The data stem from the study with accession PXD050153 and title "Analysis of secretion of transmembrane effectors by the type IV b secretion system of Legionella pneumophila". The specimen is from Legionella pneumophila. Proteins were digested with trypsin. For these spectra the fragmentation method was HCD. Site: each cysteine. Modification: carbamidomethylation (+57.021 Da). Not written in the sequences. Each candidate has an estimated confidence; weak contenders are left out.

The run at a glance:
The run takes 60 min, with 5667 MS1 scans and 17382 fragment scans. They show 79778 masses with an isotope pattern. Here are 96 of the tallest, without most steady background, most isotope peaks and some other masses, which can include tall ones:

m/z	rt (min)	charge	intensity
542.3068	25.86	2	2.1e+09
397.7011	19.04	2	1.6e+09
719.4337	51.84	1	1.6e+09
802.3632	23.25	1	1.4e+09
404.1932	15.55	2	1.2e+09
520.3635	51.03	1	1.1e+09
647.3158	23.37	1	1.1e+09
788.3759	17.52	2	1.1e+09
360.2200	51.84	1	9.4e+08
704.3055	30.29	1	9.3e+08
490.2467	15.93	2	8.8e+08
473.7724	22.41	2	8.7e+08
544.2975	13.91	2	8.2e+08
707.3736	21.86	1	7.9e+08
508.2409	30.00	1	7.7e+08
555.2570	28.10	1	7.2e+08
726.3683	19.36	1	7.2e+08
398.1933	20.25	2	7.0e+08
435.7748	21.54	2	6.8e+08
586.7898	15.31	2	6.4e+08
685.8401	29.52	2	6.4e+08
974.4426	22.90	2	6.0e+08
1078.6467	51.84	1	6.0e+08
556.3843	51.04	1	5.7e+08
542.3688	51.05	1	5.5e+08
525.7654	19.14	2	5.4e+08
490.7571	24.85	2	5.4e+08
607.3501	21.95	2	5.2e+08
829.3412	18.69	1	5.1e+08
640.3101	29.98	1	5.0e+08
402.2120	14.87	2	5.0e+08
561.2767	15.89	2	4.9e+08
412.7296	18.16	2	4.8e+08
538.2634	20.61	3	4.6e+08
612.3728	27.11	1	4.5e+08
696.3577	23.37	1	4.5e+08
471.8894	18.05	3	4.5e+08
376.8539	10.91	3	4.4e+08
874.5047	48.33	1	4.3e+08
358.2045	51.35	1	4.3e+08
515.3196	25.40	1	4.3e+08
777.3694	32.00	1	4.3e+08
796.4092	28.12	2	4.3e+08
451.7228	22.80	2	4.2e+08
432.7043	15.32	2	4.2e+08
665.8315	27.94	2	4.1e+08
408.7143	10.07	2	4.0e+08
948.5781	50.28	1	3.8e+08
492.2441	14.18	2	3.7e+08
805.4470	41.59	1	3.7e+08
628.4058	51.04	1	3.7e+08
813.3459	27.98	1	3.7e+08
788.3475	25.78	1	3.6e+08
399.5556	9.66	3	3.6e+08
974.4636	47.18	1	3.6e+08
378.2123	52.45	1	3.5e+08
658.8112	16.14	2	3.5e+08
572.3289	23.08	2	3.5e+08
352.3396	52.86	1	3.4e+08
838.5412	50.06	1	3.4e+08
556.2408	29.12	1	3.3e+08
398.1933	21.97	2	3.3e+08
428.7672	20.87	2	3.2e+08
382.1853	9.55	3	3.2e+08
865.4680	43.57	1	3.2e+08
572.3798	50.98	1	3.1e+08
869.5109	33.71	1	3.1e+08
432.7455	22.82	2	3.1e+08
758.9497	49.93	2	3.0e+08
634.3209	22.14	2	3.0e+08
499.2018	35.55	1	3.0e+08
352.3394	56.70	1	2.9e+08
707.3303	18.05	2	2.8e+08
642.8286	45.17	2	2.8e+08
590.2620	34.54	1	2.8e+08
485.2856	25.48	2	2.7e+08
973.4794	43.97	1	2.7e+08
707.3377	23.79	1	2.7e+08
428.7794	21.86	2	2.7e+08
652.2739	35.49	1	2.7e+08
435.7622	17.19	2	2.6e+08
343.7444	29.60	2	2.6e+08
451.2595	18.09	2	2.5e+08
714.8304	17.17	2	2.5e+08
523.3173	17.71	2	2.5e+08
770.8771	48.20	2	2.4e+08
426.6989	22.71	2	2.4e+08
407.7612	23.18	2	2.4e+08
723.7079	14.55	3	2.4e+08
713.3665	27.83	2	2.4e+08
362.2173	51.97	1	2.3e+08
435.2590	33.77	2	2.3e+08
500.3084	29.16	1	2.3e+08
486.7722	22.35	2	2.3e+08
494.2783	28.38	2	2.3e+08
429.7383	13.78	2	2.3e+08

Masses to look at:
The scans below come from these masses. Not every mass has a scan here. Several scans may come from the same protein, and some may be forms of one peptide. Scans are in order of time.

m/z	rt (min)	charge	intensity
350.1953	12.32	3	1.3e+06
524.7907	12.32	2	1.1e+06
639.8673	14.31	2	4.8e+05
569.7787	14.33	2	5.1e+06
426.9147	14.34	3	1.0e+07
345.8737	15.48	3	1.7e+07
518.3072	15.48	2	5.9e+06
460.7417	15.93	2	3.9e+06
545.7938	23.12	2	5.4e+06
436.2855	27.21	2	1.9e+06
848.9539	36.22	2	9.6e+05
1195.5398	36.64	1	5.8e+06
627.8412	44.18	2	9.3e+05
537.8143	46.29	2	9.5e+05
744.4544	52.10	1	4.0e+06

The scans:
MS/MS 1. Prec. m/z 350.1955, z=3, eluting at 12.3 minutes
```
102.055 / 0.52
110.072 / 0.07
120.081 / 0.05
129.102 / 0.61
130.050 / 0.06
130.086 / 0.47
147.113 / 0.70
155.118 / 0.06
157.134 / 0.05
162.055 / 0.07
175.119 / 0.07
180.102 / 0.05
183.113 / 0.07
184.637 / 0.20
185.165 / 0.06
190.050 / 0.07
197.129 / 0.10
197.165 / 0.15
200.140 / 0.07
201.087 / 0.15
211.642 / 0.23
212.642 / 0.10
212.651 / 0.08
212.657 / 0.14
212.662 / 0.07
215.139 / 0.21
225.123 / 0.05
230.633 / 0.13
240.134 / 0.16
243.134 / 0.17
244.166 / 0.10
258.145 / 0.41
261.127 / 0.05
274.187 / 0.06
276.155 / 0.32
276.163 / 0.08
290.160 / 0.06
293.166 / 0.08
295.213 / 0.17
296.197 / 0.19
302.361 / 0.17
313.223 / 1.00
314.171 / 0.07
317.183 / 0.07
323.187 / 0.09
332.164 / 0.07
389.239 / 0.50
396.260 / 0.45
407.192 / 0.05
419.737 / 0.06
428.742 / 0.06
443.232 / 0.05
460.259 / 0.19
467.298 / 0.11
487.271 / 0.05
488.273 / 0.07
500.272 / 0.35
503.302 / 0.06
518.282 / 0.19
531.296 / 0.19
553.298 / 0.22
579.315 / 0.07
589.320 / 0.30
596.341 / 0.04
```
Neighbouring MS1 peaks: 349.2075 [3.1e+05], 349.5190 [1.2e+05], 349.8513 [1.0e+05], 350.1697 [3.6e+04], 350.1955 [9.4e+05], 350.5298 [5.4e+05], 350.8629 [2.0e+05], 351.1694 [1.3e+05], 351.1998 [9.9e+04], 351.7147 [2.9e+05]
Fragment annotation:
102.055  imm E
129.102  y1-H2O
130.086  y1-NH3
147.113  y1
183.113  b2-NH3
200.140  b2
201.087  int AE
215.139  int EL-CO
225.123  int EL-H2O
230.633  b4^2
243.134  int EL
258.145  y2-H2O
261.127  int LM[Oxidation]
276.155  y2
295.213  b3-H2O
296.197  b3-NH3
313.223  b3
314.171  int AEL
332.164  int ALM[Oxidation]
389.239  y3
396.260  b4-CH4SO
443.232  b4-NH3
460.259  b4
467.298  b5-CH4SO
500.272  y4-H2O
503.302  a5
518.282  y4
531.296  b5
589.320  y5
596.341  b6-CH4SO
Candidates:
1. KALM[Oxidation]AELEK | 0.99
Protein: 2-oxoglutarate dehydrogenase E1 component (JBJ86_08275, A0AAN5PGQ1)

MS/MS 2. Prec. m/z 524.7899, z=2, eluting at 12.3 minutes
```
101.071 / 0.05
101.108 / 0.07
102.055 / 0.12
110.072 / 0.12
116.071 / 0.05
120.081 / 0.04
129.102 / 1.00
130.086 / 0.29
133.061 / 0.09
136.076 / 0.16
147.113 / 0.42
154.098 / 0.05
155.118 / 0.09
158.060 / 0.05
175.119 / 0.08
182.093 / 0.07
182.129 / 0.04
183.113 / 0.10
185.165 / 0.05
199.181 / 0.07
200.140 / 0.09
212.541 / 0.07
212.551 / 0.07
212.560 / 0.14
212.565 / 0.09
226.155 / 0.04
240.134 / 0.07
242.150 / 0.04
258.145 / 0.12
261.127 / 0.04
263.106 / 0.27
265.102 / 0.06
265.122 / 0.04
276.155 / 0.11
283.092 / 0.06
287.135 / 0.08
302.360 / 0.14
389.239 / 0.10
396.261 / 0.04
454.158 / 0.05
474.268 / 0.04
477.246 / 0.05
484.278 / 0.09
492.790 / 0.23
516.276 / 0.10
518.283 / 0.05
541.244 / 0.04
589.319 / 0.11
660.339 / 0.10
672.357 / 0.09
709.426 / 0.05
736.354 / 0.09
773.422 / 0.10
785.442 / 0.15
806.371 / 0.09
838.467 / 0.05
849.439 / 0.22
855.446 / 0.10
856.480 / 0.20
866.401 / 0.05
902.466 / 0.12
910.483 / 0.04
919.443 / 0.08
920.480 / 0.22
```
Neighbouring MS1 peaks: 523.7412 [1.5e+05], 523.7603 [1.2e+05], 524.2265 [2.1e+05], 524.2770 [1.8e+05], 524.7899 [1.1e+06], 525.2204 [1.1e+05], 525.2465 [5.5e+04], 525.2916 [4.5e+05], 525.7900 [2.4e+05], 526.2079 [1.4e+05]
The same neutral mass as scan 1, at another charge and at about the same time. Shared peaks include that scan's b2, y1, y2, y3, y4 and y5.
Fragment annotation:
101.108  a1
102.055  imm E
129.102  y1-H2O
130.086  y1-NH3
147.113  y1
182.129  b2-H2O
183.113  b2-NH3
200.140  b2
258.145  y2-H2O
276.155  y2
389.239  y3
396.261  b4-CH4SO
492.790  precursor-CH4SO^2
516.276  precursor-NH3^2
518.283  y4
589.319  y5
660.339  b6
672.357  y6-CH4SO
709.426  b7-CH4SO
736.354  y6
773.422  b7
785.442  y7-CH4SO
838.467  b8-CH4SO
849.439  y7
856.480  y8-CH4SO
902.466  b8
920.480  y8
Candidates:
1. KALM[Oxidation]AELEK | 0.99
Protein: 2-oxoglutarate dehydrogenase E1 component (JBJ86_08275, A0AAN5PGQ1)

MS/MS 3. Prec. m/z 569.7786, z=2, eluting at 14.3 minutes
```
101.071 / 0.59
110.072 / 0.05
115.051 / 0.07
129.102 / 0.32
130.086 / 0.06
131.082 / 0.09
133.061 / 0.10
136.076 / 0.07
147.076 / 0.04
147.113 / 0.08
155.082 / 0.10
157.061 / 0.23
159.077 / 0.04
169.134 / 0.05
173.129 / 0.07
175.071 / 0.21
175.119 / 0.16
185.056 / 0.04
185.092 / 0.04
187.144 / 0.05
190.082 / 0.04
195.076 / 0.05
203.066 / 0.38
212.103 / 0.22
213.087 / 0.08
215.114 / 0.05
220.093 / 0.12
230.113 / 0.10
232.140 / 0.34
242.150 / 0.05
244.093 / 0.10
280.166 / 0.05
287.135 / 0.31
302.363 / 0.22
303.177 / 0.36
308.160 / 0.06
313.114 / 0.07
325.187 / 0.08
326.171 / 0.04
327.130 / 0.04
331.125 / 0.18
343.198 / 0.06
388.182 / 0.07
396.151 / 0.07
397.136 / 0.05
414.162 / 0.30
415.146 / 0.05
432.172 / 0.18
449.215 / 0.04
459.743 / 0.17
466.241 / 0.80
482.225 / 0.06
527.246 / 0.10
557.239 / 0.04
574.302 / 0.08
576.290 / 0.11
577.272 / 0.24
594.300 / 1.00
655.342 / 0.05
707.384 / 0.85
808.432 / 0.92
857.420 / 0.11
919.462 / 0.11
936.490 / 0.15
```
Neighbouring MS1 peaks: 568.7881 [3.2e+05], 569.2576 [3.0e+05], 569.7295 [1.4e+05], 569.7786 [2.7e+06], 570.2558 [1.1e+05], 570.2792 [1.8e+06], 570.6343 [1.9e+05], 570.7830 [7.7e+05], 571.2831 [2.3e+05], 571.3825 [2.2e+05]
Fragment annotation:
101.071  imm Q
136.076  imm Y
175.071  a2
175.119  y1
185.056  b2-H2O
203.066  b2
212.103  int QT-H2O
215.114  y2-NH3
230.113  int QT
232.140  y2
242.150  int LQ
244.093  int DQ
303.177  y3
313.114  b3-H2O
325.187  int QTL-H2O
331.125  b3
343.198  int QTL
414.162  b4-H2O
415.146  b4-NH3
432.172  b4
449.215  y4-NH3
459.743  y8-H2O^2
466.241  y4
527.246  b5-H2O
577.272  y5-NH3
594.300  y5
707.384  y6
808.432  y7
919.462  y8-NH3
936.490  y8
Candidates:
1. SDQTLQYAGR | 0.99
Protein: 2-oxoglutarate dehydrogenase E1 component (JBJ86_08275, A0AAN5PGQ1)

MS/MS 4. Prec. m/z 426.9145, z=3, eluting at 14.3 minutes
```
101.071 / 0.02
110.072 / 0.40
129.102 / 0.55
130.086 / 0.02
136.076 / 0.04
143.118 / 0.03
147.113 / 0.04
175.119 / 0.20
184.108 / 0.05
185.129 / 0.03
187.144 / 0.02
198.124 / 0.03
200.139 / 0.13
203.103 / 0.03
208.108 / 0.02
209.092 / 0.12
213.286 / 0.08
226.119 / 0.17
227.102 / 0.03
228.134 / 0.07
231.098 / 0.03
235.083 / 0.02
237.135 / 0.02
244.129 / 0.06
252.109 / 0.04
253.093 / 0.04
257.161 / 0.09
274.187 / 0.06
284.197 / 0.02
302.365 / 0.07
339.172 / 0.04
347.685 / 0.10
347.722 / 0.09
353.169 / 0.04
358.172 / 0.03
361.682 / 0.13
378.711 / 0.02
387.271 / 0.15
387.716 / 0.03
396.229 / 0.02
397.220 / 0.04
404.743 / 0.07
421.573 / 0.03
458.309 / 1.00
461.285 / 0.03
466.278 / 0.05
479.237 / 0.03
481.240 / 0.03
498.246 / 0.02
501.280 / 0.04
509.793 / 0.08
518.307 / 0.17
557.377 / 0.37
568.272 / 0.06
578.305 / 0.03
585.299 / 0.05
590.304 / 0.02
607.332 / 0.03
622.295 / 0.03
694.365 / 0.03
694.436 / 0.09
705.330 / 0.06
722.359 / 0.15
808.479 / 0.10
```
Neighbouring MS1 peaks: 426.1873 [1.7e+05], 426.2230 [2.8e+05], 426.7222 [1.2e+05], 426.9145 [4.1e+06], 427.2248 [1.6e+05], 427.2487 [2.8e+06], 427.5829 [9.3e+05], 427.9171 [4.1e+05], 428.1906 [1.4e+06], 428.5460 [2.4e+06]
Fragment annotation:
110.072  imm H
175.119  y1
185.129  int AI
200.139  int NL-CO
226.119  b2-H2O
227.102  b2-NH3
228.134  int NL
237.135  int HV
244.129  b2
252.109  int NH
257.161  y2-NH3
274.187  y2
284.197  int VAI
347.722  y6^2
353.169  b6-NH3^2
358.172  b3
361.682  b6^2
387.271  y3
396.229  y7-NH3^2
404.743  y7^2
458.309  y4
461.285  y8^2
479.237  int NLNH
509.793  y9-NH3^2
518.307  y9^2
557.377  y5
568.272  b5-NH3
585.299  b5
694.365  a6
694.436  y6
705.330  b6-NH3
722.359  b6
808.479  y7
Candidates:
1. DKNLNHVAIVR | 0.99
Protein: 2-oxoglutarate dehydrogenase E1 component (JBJ86_08275, A0AAN5PGQ1)

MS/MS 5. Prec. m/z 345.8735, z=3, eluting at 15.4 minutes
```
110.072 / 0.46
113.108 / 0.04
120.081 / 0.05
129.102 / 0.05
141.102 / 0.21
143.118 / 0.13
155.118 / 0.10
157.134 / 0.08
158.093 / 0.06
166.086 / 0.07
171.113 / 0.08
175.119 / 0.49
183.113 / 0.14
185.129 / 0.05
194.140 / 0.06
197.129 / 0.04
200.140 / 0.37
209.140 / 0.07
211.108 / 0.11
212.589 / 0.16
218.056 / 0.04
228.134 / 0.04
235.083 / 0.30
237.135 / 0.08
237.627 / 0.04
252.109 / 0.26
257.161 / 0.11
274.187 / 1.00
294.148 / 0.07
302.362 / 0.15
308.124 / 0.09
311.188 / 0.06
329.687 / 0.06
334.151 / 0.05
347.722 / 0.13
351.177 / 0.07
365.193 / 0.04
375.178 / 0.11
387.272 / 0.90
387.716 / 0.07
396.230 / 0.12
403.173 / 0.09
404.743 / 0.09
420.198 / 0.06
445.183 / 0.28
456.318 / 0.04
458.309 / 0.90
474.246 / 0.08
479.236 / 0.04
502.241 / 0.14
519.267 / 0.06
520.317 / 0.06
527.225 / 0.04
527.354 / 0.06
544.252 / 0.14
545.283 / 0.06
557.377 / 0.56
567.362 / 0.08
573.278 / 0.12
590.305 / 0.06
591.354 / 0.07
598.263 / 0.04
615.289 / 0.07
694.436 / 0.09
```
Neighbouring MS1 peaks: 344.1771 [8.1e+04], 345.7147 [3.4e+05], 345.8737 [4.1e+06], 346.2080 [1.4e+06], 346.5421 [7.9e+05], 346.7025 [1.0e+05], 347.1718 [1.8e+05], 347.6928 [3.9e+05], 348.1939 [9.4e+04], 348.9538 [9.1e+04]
Relative to scan 4, the neutral mass is about 243.12 Da lighter. The peaks in common include scan 4's y1, y2, y3, y4, y5, y6, y6^2 and y7^2. Shifted by that mass: that scan's b6 to 479.236 (b4 here).
Fragment annotation:
110.072  imm H
143.118  int VA-CO
157.134  int AI-CO
158.093  y1-NH3
171.113  int VA
175.119  y1
185.129  int AI
194.140  y3^2
200.140  a2
209.140  int HV-CO
211.108  b2-NH3
228.134  b2
237.135  int HV
252.109  int NH
257.161  y2-NH3
274.187  y2
347.722  y6^2
351.177  int NHV
365.193  int LNH
387.272  y3
396.230  y7-NH3^2
404.743  y7^2
458.309  y4
479.236  b4
557.377  y5
694.436  y6
Candidates:
1. NLNHVAIVR | 0.99
Protein: 2-oxoglutarate dehydrogenase E1 component (JBJ86_08275, A0AAN5PGQ1)

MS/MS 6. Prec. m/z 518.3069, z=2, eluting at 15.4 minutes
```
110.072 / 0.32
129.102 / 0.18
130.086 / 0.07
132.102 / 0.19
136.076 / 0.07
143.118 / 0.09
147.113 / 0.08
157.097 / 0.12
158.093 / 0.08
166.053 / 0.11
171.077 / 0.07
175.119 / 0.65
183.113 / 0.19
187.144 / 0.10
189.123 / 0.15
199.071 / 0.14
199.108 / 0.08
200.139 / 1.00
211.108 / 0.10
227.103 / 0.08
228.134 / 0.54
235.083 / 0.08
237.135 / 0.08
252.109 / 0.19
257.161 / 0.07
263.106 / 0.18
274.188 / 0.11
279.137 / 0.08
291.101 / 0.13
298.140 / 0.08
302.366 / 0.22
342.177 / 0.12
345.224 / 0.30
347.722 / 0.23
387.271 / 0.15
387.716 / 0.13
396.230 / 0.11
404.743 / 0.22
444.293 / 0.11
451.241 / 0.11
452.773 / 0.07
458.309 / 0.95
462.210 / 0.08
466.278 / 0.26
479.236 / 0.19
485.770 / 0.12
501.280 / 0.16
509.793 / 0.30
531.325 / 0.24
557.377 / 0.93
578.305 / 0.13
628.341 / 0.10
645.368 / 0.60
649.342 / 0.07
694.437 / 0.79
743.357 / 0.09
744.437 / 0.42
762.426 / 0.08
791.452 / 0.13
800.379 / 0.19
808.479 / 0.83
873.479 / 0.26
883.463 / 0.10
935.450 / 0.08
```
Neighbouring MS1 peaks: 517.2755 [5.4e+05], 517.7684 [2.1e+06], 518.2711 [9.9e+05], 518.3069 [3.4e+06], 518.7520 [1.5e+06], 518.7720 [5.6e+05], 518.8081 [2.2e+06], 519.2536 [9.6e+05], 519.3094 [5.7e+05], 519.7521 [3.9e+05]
Same neutral mass as scan 5, in a different charge state and at about the same time. Recurring here: scan 5's y1, y2, y3, y4, y5, y6, y6^2 and y7^2.
Fragment annotation:
110.072  imm H
158.093  y1-NH3
175.119  y1
200.139  a2
211.108  b2-NH3
228.134  b2
237.135  int HV
252.109  int NH
257.161  y2-NH3
274.188  y2
342.177  b3
347.722  y6^2
387.271  y3
396.230  y7-NH3^2
404.743  y7^2
451.241  a4
452.773  y8-NH3^2
458.309  y4
462.210  b4-NH3
479.236  b4
509.793  precursor-NH3^2
557.377  y5
578.305  b5
649.342  b6
694.437  y6
762.426  b7
791.452  y7-NH3
808.479  y7
Candidates:
1. NLNHVAIVR | 0.99
Protein: 2-oxoglutarate dehydrogenase E1 component (JBJ86_08275, A0AAN5PGQ1)

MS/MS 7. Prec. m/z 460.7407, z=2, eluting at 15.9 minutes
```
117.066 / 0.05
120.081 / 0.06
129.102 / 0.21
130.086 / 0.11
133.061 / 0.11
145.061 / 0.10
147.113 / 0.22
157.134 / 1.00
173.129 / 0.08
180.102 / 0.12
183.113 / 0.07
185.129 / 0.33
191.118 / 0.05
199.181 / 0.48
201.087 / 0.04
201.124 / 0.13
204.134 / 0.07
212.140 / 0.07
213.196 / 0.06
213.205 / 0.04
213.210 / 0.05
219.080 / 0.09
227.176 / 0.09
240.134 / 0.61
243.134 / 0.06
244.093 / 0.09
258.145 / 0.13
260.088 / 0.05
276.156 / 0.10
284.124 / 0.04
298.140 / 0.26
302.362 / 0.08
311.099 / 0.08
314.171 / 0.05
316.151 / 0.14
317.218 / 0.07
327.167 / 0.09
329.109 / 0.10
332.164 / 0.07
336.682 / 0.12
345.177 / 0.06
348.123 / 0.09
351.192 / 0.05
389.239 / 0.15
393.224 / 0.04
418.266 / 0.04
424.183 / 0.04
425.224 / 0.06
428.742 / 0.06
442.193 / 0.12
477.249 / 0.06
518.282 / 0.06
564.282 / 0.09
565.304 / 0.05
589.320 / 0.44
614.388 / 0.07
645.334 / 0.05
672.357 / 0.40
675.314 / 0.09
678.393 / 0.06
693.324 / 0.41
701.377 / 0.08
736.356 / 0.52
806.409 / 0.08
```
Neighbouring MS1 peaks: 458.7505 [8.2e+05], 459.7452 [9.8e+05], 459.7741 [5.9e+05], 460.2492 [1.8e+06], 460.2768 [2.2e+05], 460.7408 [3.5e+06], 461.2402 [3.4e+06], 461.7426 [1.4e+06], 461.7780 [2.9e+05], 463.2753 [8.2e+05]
Compared with scan 1, the neutral mass is about 128.10 Da lighter. Shared peaks include scan 1's y1, y2, y3, y4 and y5. Shifted by that mass: that scan's b3 to 185.129 (b2 here), b4 to 332.164 (b3 here).
Fragment annotation:
129.102  y1-H2O
130.086  y1-NH3
147.113  y1
157.134  a2
185.129  b2
258.145  y2-H2O
276.156  y2
314.171  int AEL
332.164  b3
348.123  int M[Oxidation]AE
389.239  y3
393.224  y7-CH4SO^2
425.224  y7^2
428.742  precursor-CH4SO^2
518.282  y4
589.320  y5
645.334  b6
672.357  y6-CH4SO
736.356  y6
Candidates:
1. ALM[Oxidation]AELEK | 0.99
Protein: 2-oxoglutarate dehydrogenase E1 component (JBJ86_08275, A0AAN5PGQ1)

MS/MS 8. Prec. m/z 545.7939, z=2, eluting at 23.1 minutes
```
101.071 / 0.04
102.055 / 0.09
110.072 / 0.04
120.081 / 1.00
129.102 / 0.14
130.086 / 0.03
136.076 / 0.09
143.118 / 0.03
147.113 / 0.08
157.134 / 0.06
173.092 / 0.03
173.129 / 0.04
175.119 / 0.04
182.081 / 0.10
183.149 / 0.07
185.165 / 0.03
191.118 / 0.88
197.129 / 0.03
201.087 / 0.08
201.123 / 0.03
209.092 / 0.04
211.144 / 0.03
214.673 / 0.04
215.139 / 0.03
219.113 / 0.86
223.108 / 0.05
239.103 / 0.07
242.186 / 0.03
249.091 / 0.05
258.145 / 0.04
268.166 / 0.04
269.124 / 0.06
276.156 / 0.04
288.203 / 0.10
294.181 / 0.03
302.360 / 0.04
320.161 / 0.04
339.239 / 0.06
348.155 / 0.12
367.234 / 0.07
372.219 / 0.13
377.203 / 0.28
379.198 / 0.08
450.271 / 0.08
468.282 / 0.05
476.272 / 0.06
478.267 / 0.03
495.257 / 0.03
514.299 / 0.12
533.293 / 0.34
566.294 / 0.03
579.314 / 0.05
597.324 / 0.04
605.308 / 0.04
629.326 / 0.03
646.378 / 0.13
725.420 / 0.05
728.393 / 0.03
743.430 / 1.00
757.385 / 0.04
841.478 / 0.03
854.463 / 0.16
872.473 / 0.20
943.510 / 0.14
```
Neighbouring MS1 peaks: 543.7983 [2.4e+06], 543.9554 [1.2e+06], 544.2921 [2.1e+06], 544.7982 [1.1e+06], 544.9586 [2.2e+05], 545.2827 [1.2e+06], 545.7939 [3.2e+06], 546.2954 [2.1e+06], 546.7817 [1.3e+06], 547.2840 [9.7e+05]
Fragment annotation:
102.055  imm E
120.081  imm F
129.102  y1-H2O
130.086  y1-NH3
147.113  y1
173.092  int AE-CO
173.129  int VT-CO
183.149  int PL-CO
191.118  a2
201.087  int AE
201.123  int VT
211.144  int PL
219.113  b2
258.145  y2-H2O
268.166  int PLG
276.156  y2
320.161  a3
348.155  b3
367.234  int PLGV
372.219  y7^2
377.203  y3
468.282  int PLGVT
476.272  y4
533.293  y5
597.324  int PLGVTE
646.378  y6
725.420  y7-H2O
743.430  y7
854.463  y8-H2O
872.473  y8
943.510  y9
Candidates:
1. FAEPLGVTEK | 0.99
Protein: Glycosyltransferase family 9 protein (JBK99_04310, A0AAN5Q2K9)

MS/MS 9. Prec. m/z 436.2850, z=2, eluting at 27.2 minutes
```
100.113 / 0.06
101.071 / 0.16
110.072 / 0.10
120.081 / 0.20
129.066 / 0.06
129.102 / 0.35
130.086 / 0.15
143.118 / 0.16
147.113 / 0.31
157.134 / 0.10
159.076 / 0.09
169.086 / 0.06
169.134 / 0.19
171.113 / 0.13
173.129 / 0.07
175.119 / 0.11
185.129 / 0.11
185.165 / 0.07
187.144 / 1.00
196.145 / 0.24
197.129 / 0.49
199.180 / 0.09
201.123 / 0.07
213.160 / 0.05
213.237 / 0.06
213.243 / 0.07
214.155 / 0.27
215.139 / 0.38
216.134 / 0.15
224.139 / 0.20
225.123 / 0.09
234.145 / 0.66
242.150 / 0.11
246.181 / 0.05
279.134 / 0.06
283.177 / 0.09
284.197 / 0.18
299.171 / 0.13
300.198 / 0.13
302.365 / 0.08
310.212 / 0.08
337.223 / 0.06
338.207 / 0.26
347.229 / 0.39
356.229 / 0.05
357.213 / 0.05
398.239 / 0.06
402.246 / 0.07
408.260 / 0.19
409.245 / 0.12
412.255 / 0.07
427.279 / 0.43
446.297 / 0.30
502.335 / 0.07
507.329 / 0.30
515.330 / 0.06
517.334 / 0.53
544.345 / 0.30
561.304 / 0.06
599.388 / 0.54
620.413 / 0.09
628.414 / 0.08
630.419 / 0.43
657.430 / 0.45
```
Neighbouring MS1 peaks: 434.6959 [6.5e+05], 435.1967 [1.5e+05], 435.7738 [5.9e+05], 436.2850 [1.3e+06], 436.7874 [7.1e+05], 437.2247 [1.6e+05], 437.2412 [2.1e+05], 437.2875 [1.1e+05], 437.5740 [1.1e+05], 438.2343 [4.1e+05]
Fragment annotation:
101.071  a1
129.102  y1-H2O
130.086  y1-NH3
143.118  int AV-CO
147.113  y1
157.134  int LA-CO
171.113  int AV
173.129  int IS-CO
185.129  int LA
185.165  int VI-CO
201.123  int IS
213.160  int VI
214.155  a2
215.139  y4-NH3^2
216.134  y2-H2O
224.139  b2-H2O
225.123  b2-NH3
234.145  y2
242.150  b2
284.197  int LAV
337.223  b3-H2O
338.207  b3-NH3
347.229  y3
408.260  b4-H2O
409.245  b4-NH3
427.279  precursor-H2O^2
446.297  y4
507.329  b5-H2O
517.334  y5
620.413  b6-H2O
630.419  y6
Candidates:
1. QLLAVISK | 0.65
2. QLLAVLSK | 0.35
I/L variants: identical fragment masses.
Protein: Glycosyltransferase family 9 protein (JBK99_04310, A0AAN5Q2K9)

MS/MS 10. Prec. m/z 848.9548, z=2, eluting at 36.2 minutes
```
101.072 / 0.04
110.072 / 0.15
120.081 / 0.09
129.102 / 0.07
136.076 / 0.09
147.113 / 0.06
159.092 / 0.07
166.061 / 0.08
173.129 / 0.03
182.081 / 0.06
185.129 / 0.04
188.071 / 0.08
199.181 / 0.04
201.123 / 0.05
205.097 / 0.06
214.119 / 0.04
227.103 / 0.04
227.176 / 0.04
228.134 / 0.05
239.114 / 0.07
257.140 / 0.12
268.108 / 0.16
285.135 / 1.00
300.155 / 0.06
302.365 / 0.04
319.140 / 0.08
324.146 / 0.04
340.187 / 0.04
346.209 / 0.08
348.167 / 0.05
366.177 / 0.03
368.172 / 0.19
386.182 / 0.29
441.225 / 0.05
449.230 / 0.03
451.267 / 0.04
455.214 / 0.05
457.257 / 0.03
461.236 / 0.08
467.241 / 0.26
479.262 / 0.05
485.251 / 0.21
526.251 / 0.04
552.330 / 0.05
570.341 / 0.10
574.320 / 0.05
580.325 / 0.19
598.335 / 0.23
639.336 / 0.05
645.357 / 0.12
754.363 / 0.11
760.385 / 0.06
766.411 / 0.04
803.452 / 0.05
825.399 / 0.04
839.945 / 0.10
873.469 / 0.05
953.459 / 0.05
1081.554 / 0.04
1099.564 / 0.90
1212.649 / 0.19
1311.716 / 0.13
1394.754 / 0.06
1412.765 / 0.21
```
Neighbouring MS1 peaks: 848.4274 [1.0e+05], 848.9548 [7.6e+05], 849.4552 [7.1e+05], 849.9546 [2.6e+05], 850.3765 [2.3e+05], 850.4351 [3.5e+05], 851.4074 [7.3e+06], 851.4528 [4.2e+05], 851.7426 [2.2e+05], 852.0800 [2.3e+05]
Fragment annotation:
101.072  imm Q
110.072  imm H
120.081  imm F
129.102  y1-H2O
147.113  y1
173.129  int TV-CO
185.129  int AL
201.123  int TV
227.103  int PE
239.114  int HT
257.140  a2
285.135  b2
300.155  int IDA
340.187  int IPE
346.209  y3
368.172  b3-H2O
386.182  b3
451.267  int HTVI
455.214  int PEID
457.257  a4
461.236  y4
467.241  b4-H2O
485.251  b4
526.251  int PEIDA
570.341  a5
574.320  y5
580.325  b5-H2O
598.335  b5
639.336  int PEIDAL
645.357  y6
760.385  y7
766.411  y14-H2O^2
839.945  precursor-H2O^2
873.469  y8
1081.554  y10-H2O
1099.564  y10
1212.649  y11
1311.716  y12
1394.754  y13-H2O
1412.765  y13
Candidates:
1. FHTVIPEIDALDAQK | 0.90
Protein: 2-oxoglutarate dehydrogenase E1 component (JBJ86_08275, A0AAN5PGQ1)

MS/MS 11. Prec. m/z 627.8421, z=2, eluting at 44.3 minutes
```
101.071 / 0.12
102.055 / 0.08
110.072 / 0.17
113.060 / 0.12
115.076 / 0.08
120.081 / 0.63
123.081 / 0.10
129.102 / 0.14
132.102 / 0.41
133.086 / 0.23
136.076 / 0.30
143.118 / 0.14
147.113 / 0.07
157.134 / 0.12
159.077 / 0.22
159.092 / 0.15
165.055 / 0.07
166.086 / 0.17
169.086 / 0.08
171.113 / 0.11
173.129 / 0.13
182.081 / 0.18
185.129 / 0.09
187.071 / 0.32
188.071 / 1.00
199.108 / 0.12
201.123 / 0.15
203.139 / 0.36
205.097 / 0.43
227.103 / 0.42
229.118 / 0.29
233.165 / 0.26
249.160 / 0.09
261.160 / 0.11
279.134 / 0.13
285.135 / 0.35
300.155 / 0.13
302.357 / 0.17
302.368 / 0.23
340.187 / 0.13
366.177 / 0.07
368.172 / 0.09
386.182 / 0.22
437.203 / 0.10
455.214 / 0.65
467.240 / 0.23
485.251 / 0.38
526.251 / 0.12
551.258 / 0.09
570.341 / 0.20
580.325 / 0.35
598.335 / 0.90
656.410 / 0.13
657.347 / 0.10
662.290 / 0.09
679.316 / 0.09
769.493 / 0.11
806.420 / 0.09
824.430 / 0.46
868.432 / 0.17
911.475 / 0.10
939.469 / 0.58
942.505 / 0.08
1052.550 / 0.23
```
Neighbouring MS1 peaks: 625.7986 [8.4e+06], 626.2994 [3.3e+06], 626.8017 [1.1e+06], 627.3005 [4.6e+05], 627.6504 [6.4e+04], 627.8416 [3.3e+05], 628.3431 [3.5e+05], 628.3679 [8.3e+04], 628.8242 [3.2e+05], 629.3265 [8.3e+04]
Against scan 10, the neutral mass is about 442.23 Da lighter. Shared peaks include that scan's b2, b3, b4 and b5. Moved by the same mass: scan 10's y10 to 657.347 (y6 here).
Fragment annotation:
102.055  imm E
110.072  imm H
120.081  imm F
132.102  y1
185.129  y2-H2O
203.139  y2
285.135  b2
300.155  y3-H2O
340.187  int IPE
368.172  b3-H2O
386.182  b3
455.214  int PEID
467.240  b4-H2O
485.251  b4
526.251  int PEIDA
570.341  a5
580.325  b5-H2O
598.335  b5
657.347  y6
806.420  b7-H2O
824.430  b7
1052.550  b9
Candidates:
1. FHTVIPEIDAL | 0.99
Protein: 2-oxoglutarate dehydrogenase E1 component (JBJ86_08275, A0AAN5PGQ1)

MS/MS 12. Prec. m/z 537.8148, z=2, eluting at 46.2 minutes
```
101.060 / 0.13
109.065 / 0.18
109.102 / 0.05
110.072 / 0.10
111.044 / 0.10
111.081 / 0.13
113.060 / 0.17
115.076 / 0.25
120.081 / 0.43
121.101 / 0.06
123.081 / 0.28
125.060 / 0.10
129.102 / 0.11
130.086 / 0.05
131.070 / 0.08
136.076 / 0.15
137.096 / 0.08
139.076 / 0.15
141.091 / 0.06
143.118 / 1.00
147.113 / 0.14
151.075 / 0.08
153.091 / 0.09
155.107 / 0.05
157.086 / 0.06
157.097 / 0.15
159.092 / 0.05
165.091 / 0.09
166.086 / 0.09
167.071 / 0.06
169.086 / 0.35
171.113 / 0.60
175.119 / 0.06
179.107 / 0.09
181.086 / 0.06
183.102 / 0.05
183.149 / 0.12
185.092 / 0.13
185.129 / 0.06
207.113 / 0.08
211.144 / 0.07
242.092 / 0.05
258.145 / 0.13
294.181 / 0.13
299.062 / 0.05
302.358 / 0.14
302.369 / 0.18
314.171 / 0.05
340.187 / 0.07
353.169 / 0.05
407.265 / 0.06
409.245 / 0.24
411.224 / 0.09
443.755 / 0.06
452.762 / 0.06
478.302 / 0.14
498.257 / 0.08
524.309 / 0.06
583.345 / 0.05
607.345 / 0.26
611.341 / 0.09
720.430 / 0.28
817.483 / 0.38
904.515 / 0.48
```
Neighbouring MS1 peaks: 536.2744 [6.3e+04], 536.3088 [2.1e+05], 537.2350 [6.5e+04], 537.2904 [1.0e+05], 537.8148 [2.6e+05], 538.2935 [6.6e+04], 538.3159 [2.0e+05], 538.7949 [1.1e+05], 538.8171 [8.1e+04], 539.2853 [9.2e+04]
Fragment annotation:
120.081  imm F
129.102  y1-H2O
130.086  y1-NH3
143.118  a2
147.113  y1
157.097  int SP-CO
171.113  b2
183.149  int PL-CO
185.092  int SP
185.129  int AL
211.144  int PL
258.145  b3
294.181  y2
314.171  int LEA
340.187  int PLE
407.265  y3
409.245  y7^2
411.224  int PLEA
443.755  y8-H2O^2
452.762  y8^2
478.302  y4
524.309  int PLEAL
607.345  y5
720.430  y6
817.483  y7
904.515  y8
Candidates:
1. AVSPLEALFK | 0.99
Protein: 2-oxoglutarate dehydrogenase E1 component (JBJ86_08275, A0AAN5PGQ1)

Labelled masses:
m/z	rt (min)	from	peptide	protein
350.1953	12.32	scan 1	KALM[Oxidation]AELEK	2-oxoglutarate dehydrogenase E1 component (A0AAN5PGQ1)
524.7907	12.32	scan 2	KALM[Oxidation]AELEK	2-oxoglutarate dehydrogenase E1 component (A0AAN5PGQ1)
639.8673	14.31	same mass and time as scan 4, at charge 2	DKNLNHVAIVR	2-oxoglutarate dehydrogenase E1 component (A0AAN5PGQ1)
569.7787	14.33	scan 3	SDQTLQYAGR	2-oxoglutarate dehydrogenase E1 component (A0AAN5PGQ1)
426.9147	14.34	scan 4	DKNLNHVAIVR	2-oxoglutarate dehydrogenase E1 component (A0AAN5PGQ1)
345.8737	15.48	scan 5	NLNHVAIVR	2-oxoglutarate dehydrogenase E1 component (A0AAN5PGQ1)
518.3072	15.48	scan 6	NLNHVAIVR	2-oxoglutarate dehydrogenase E1 component (A0AAN5PGQ1)
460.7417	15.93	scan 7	ALM[Oxidation]AELEK	2-oxoglutarate dehydrogenase E1 component (A0AAN5PGQ1)
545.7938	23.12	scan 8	FAEPLGVTEK	Glycosyltransferase family 9 protein (A0AAN5Q2K9)
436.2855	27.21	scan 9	QLLAVISK (I or L uncertain)	Glycosyltransferase family 9 protein (A0AAN5Q2K9)
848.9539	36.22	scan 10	FHTVIPEIDALDAQK	2-oxoglutarate dehydrogenase E1 component (A0AAN5PGQ1)
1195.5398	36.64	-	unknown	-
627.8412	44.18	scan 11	FHTVIPEIDAL	2-oxoglutarate dehydrogenase E1 component (A0AAN5PGQ1)
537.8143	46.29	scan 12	AVSPLEALFK	2-oxoglutarate dehydrogenase E1 component (A0AAN5PGQ1)
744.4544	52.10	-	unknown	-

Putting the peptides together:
- Scans 1, 2, 3, 4, 5, 6, 7, 10, 11 and 12: 8 peptides of 2-oxoglutarate dehydrogenase E1 component (JBJ86_08275, A0AAN5PGQ1). These scans cover residues 797-806, 809-823, 844-854, 864-872 and 905-914 of its 944 residues.
- Scans 8 and 9: 2 peptides of Glycosyltransferase family 9 protein (JBK99_04310, A0AAN5Q2K9). These scans cover residues 145-154 and 249-256 of its 353 residues.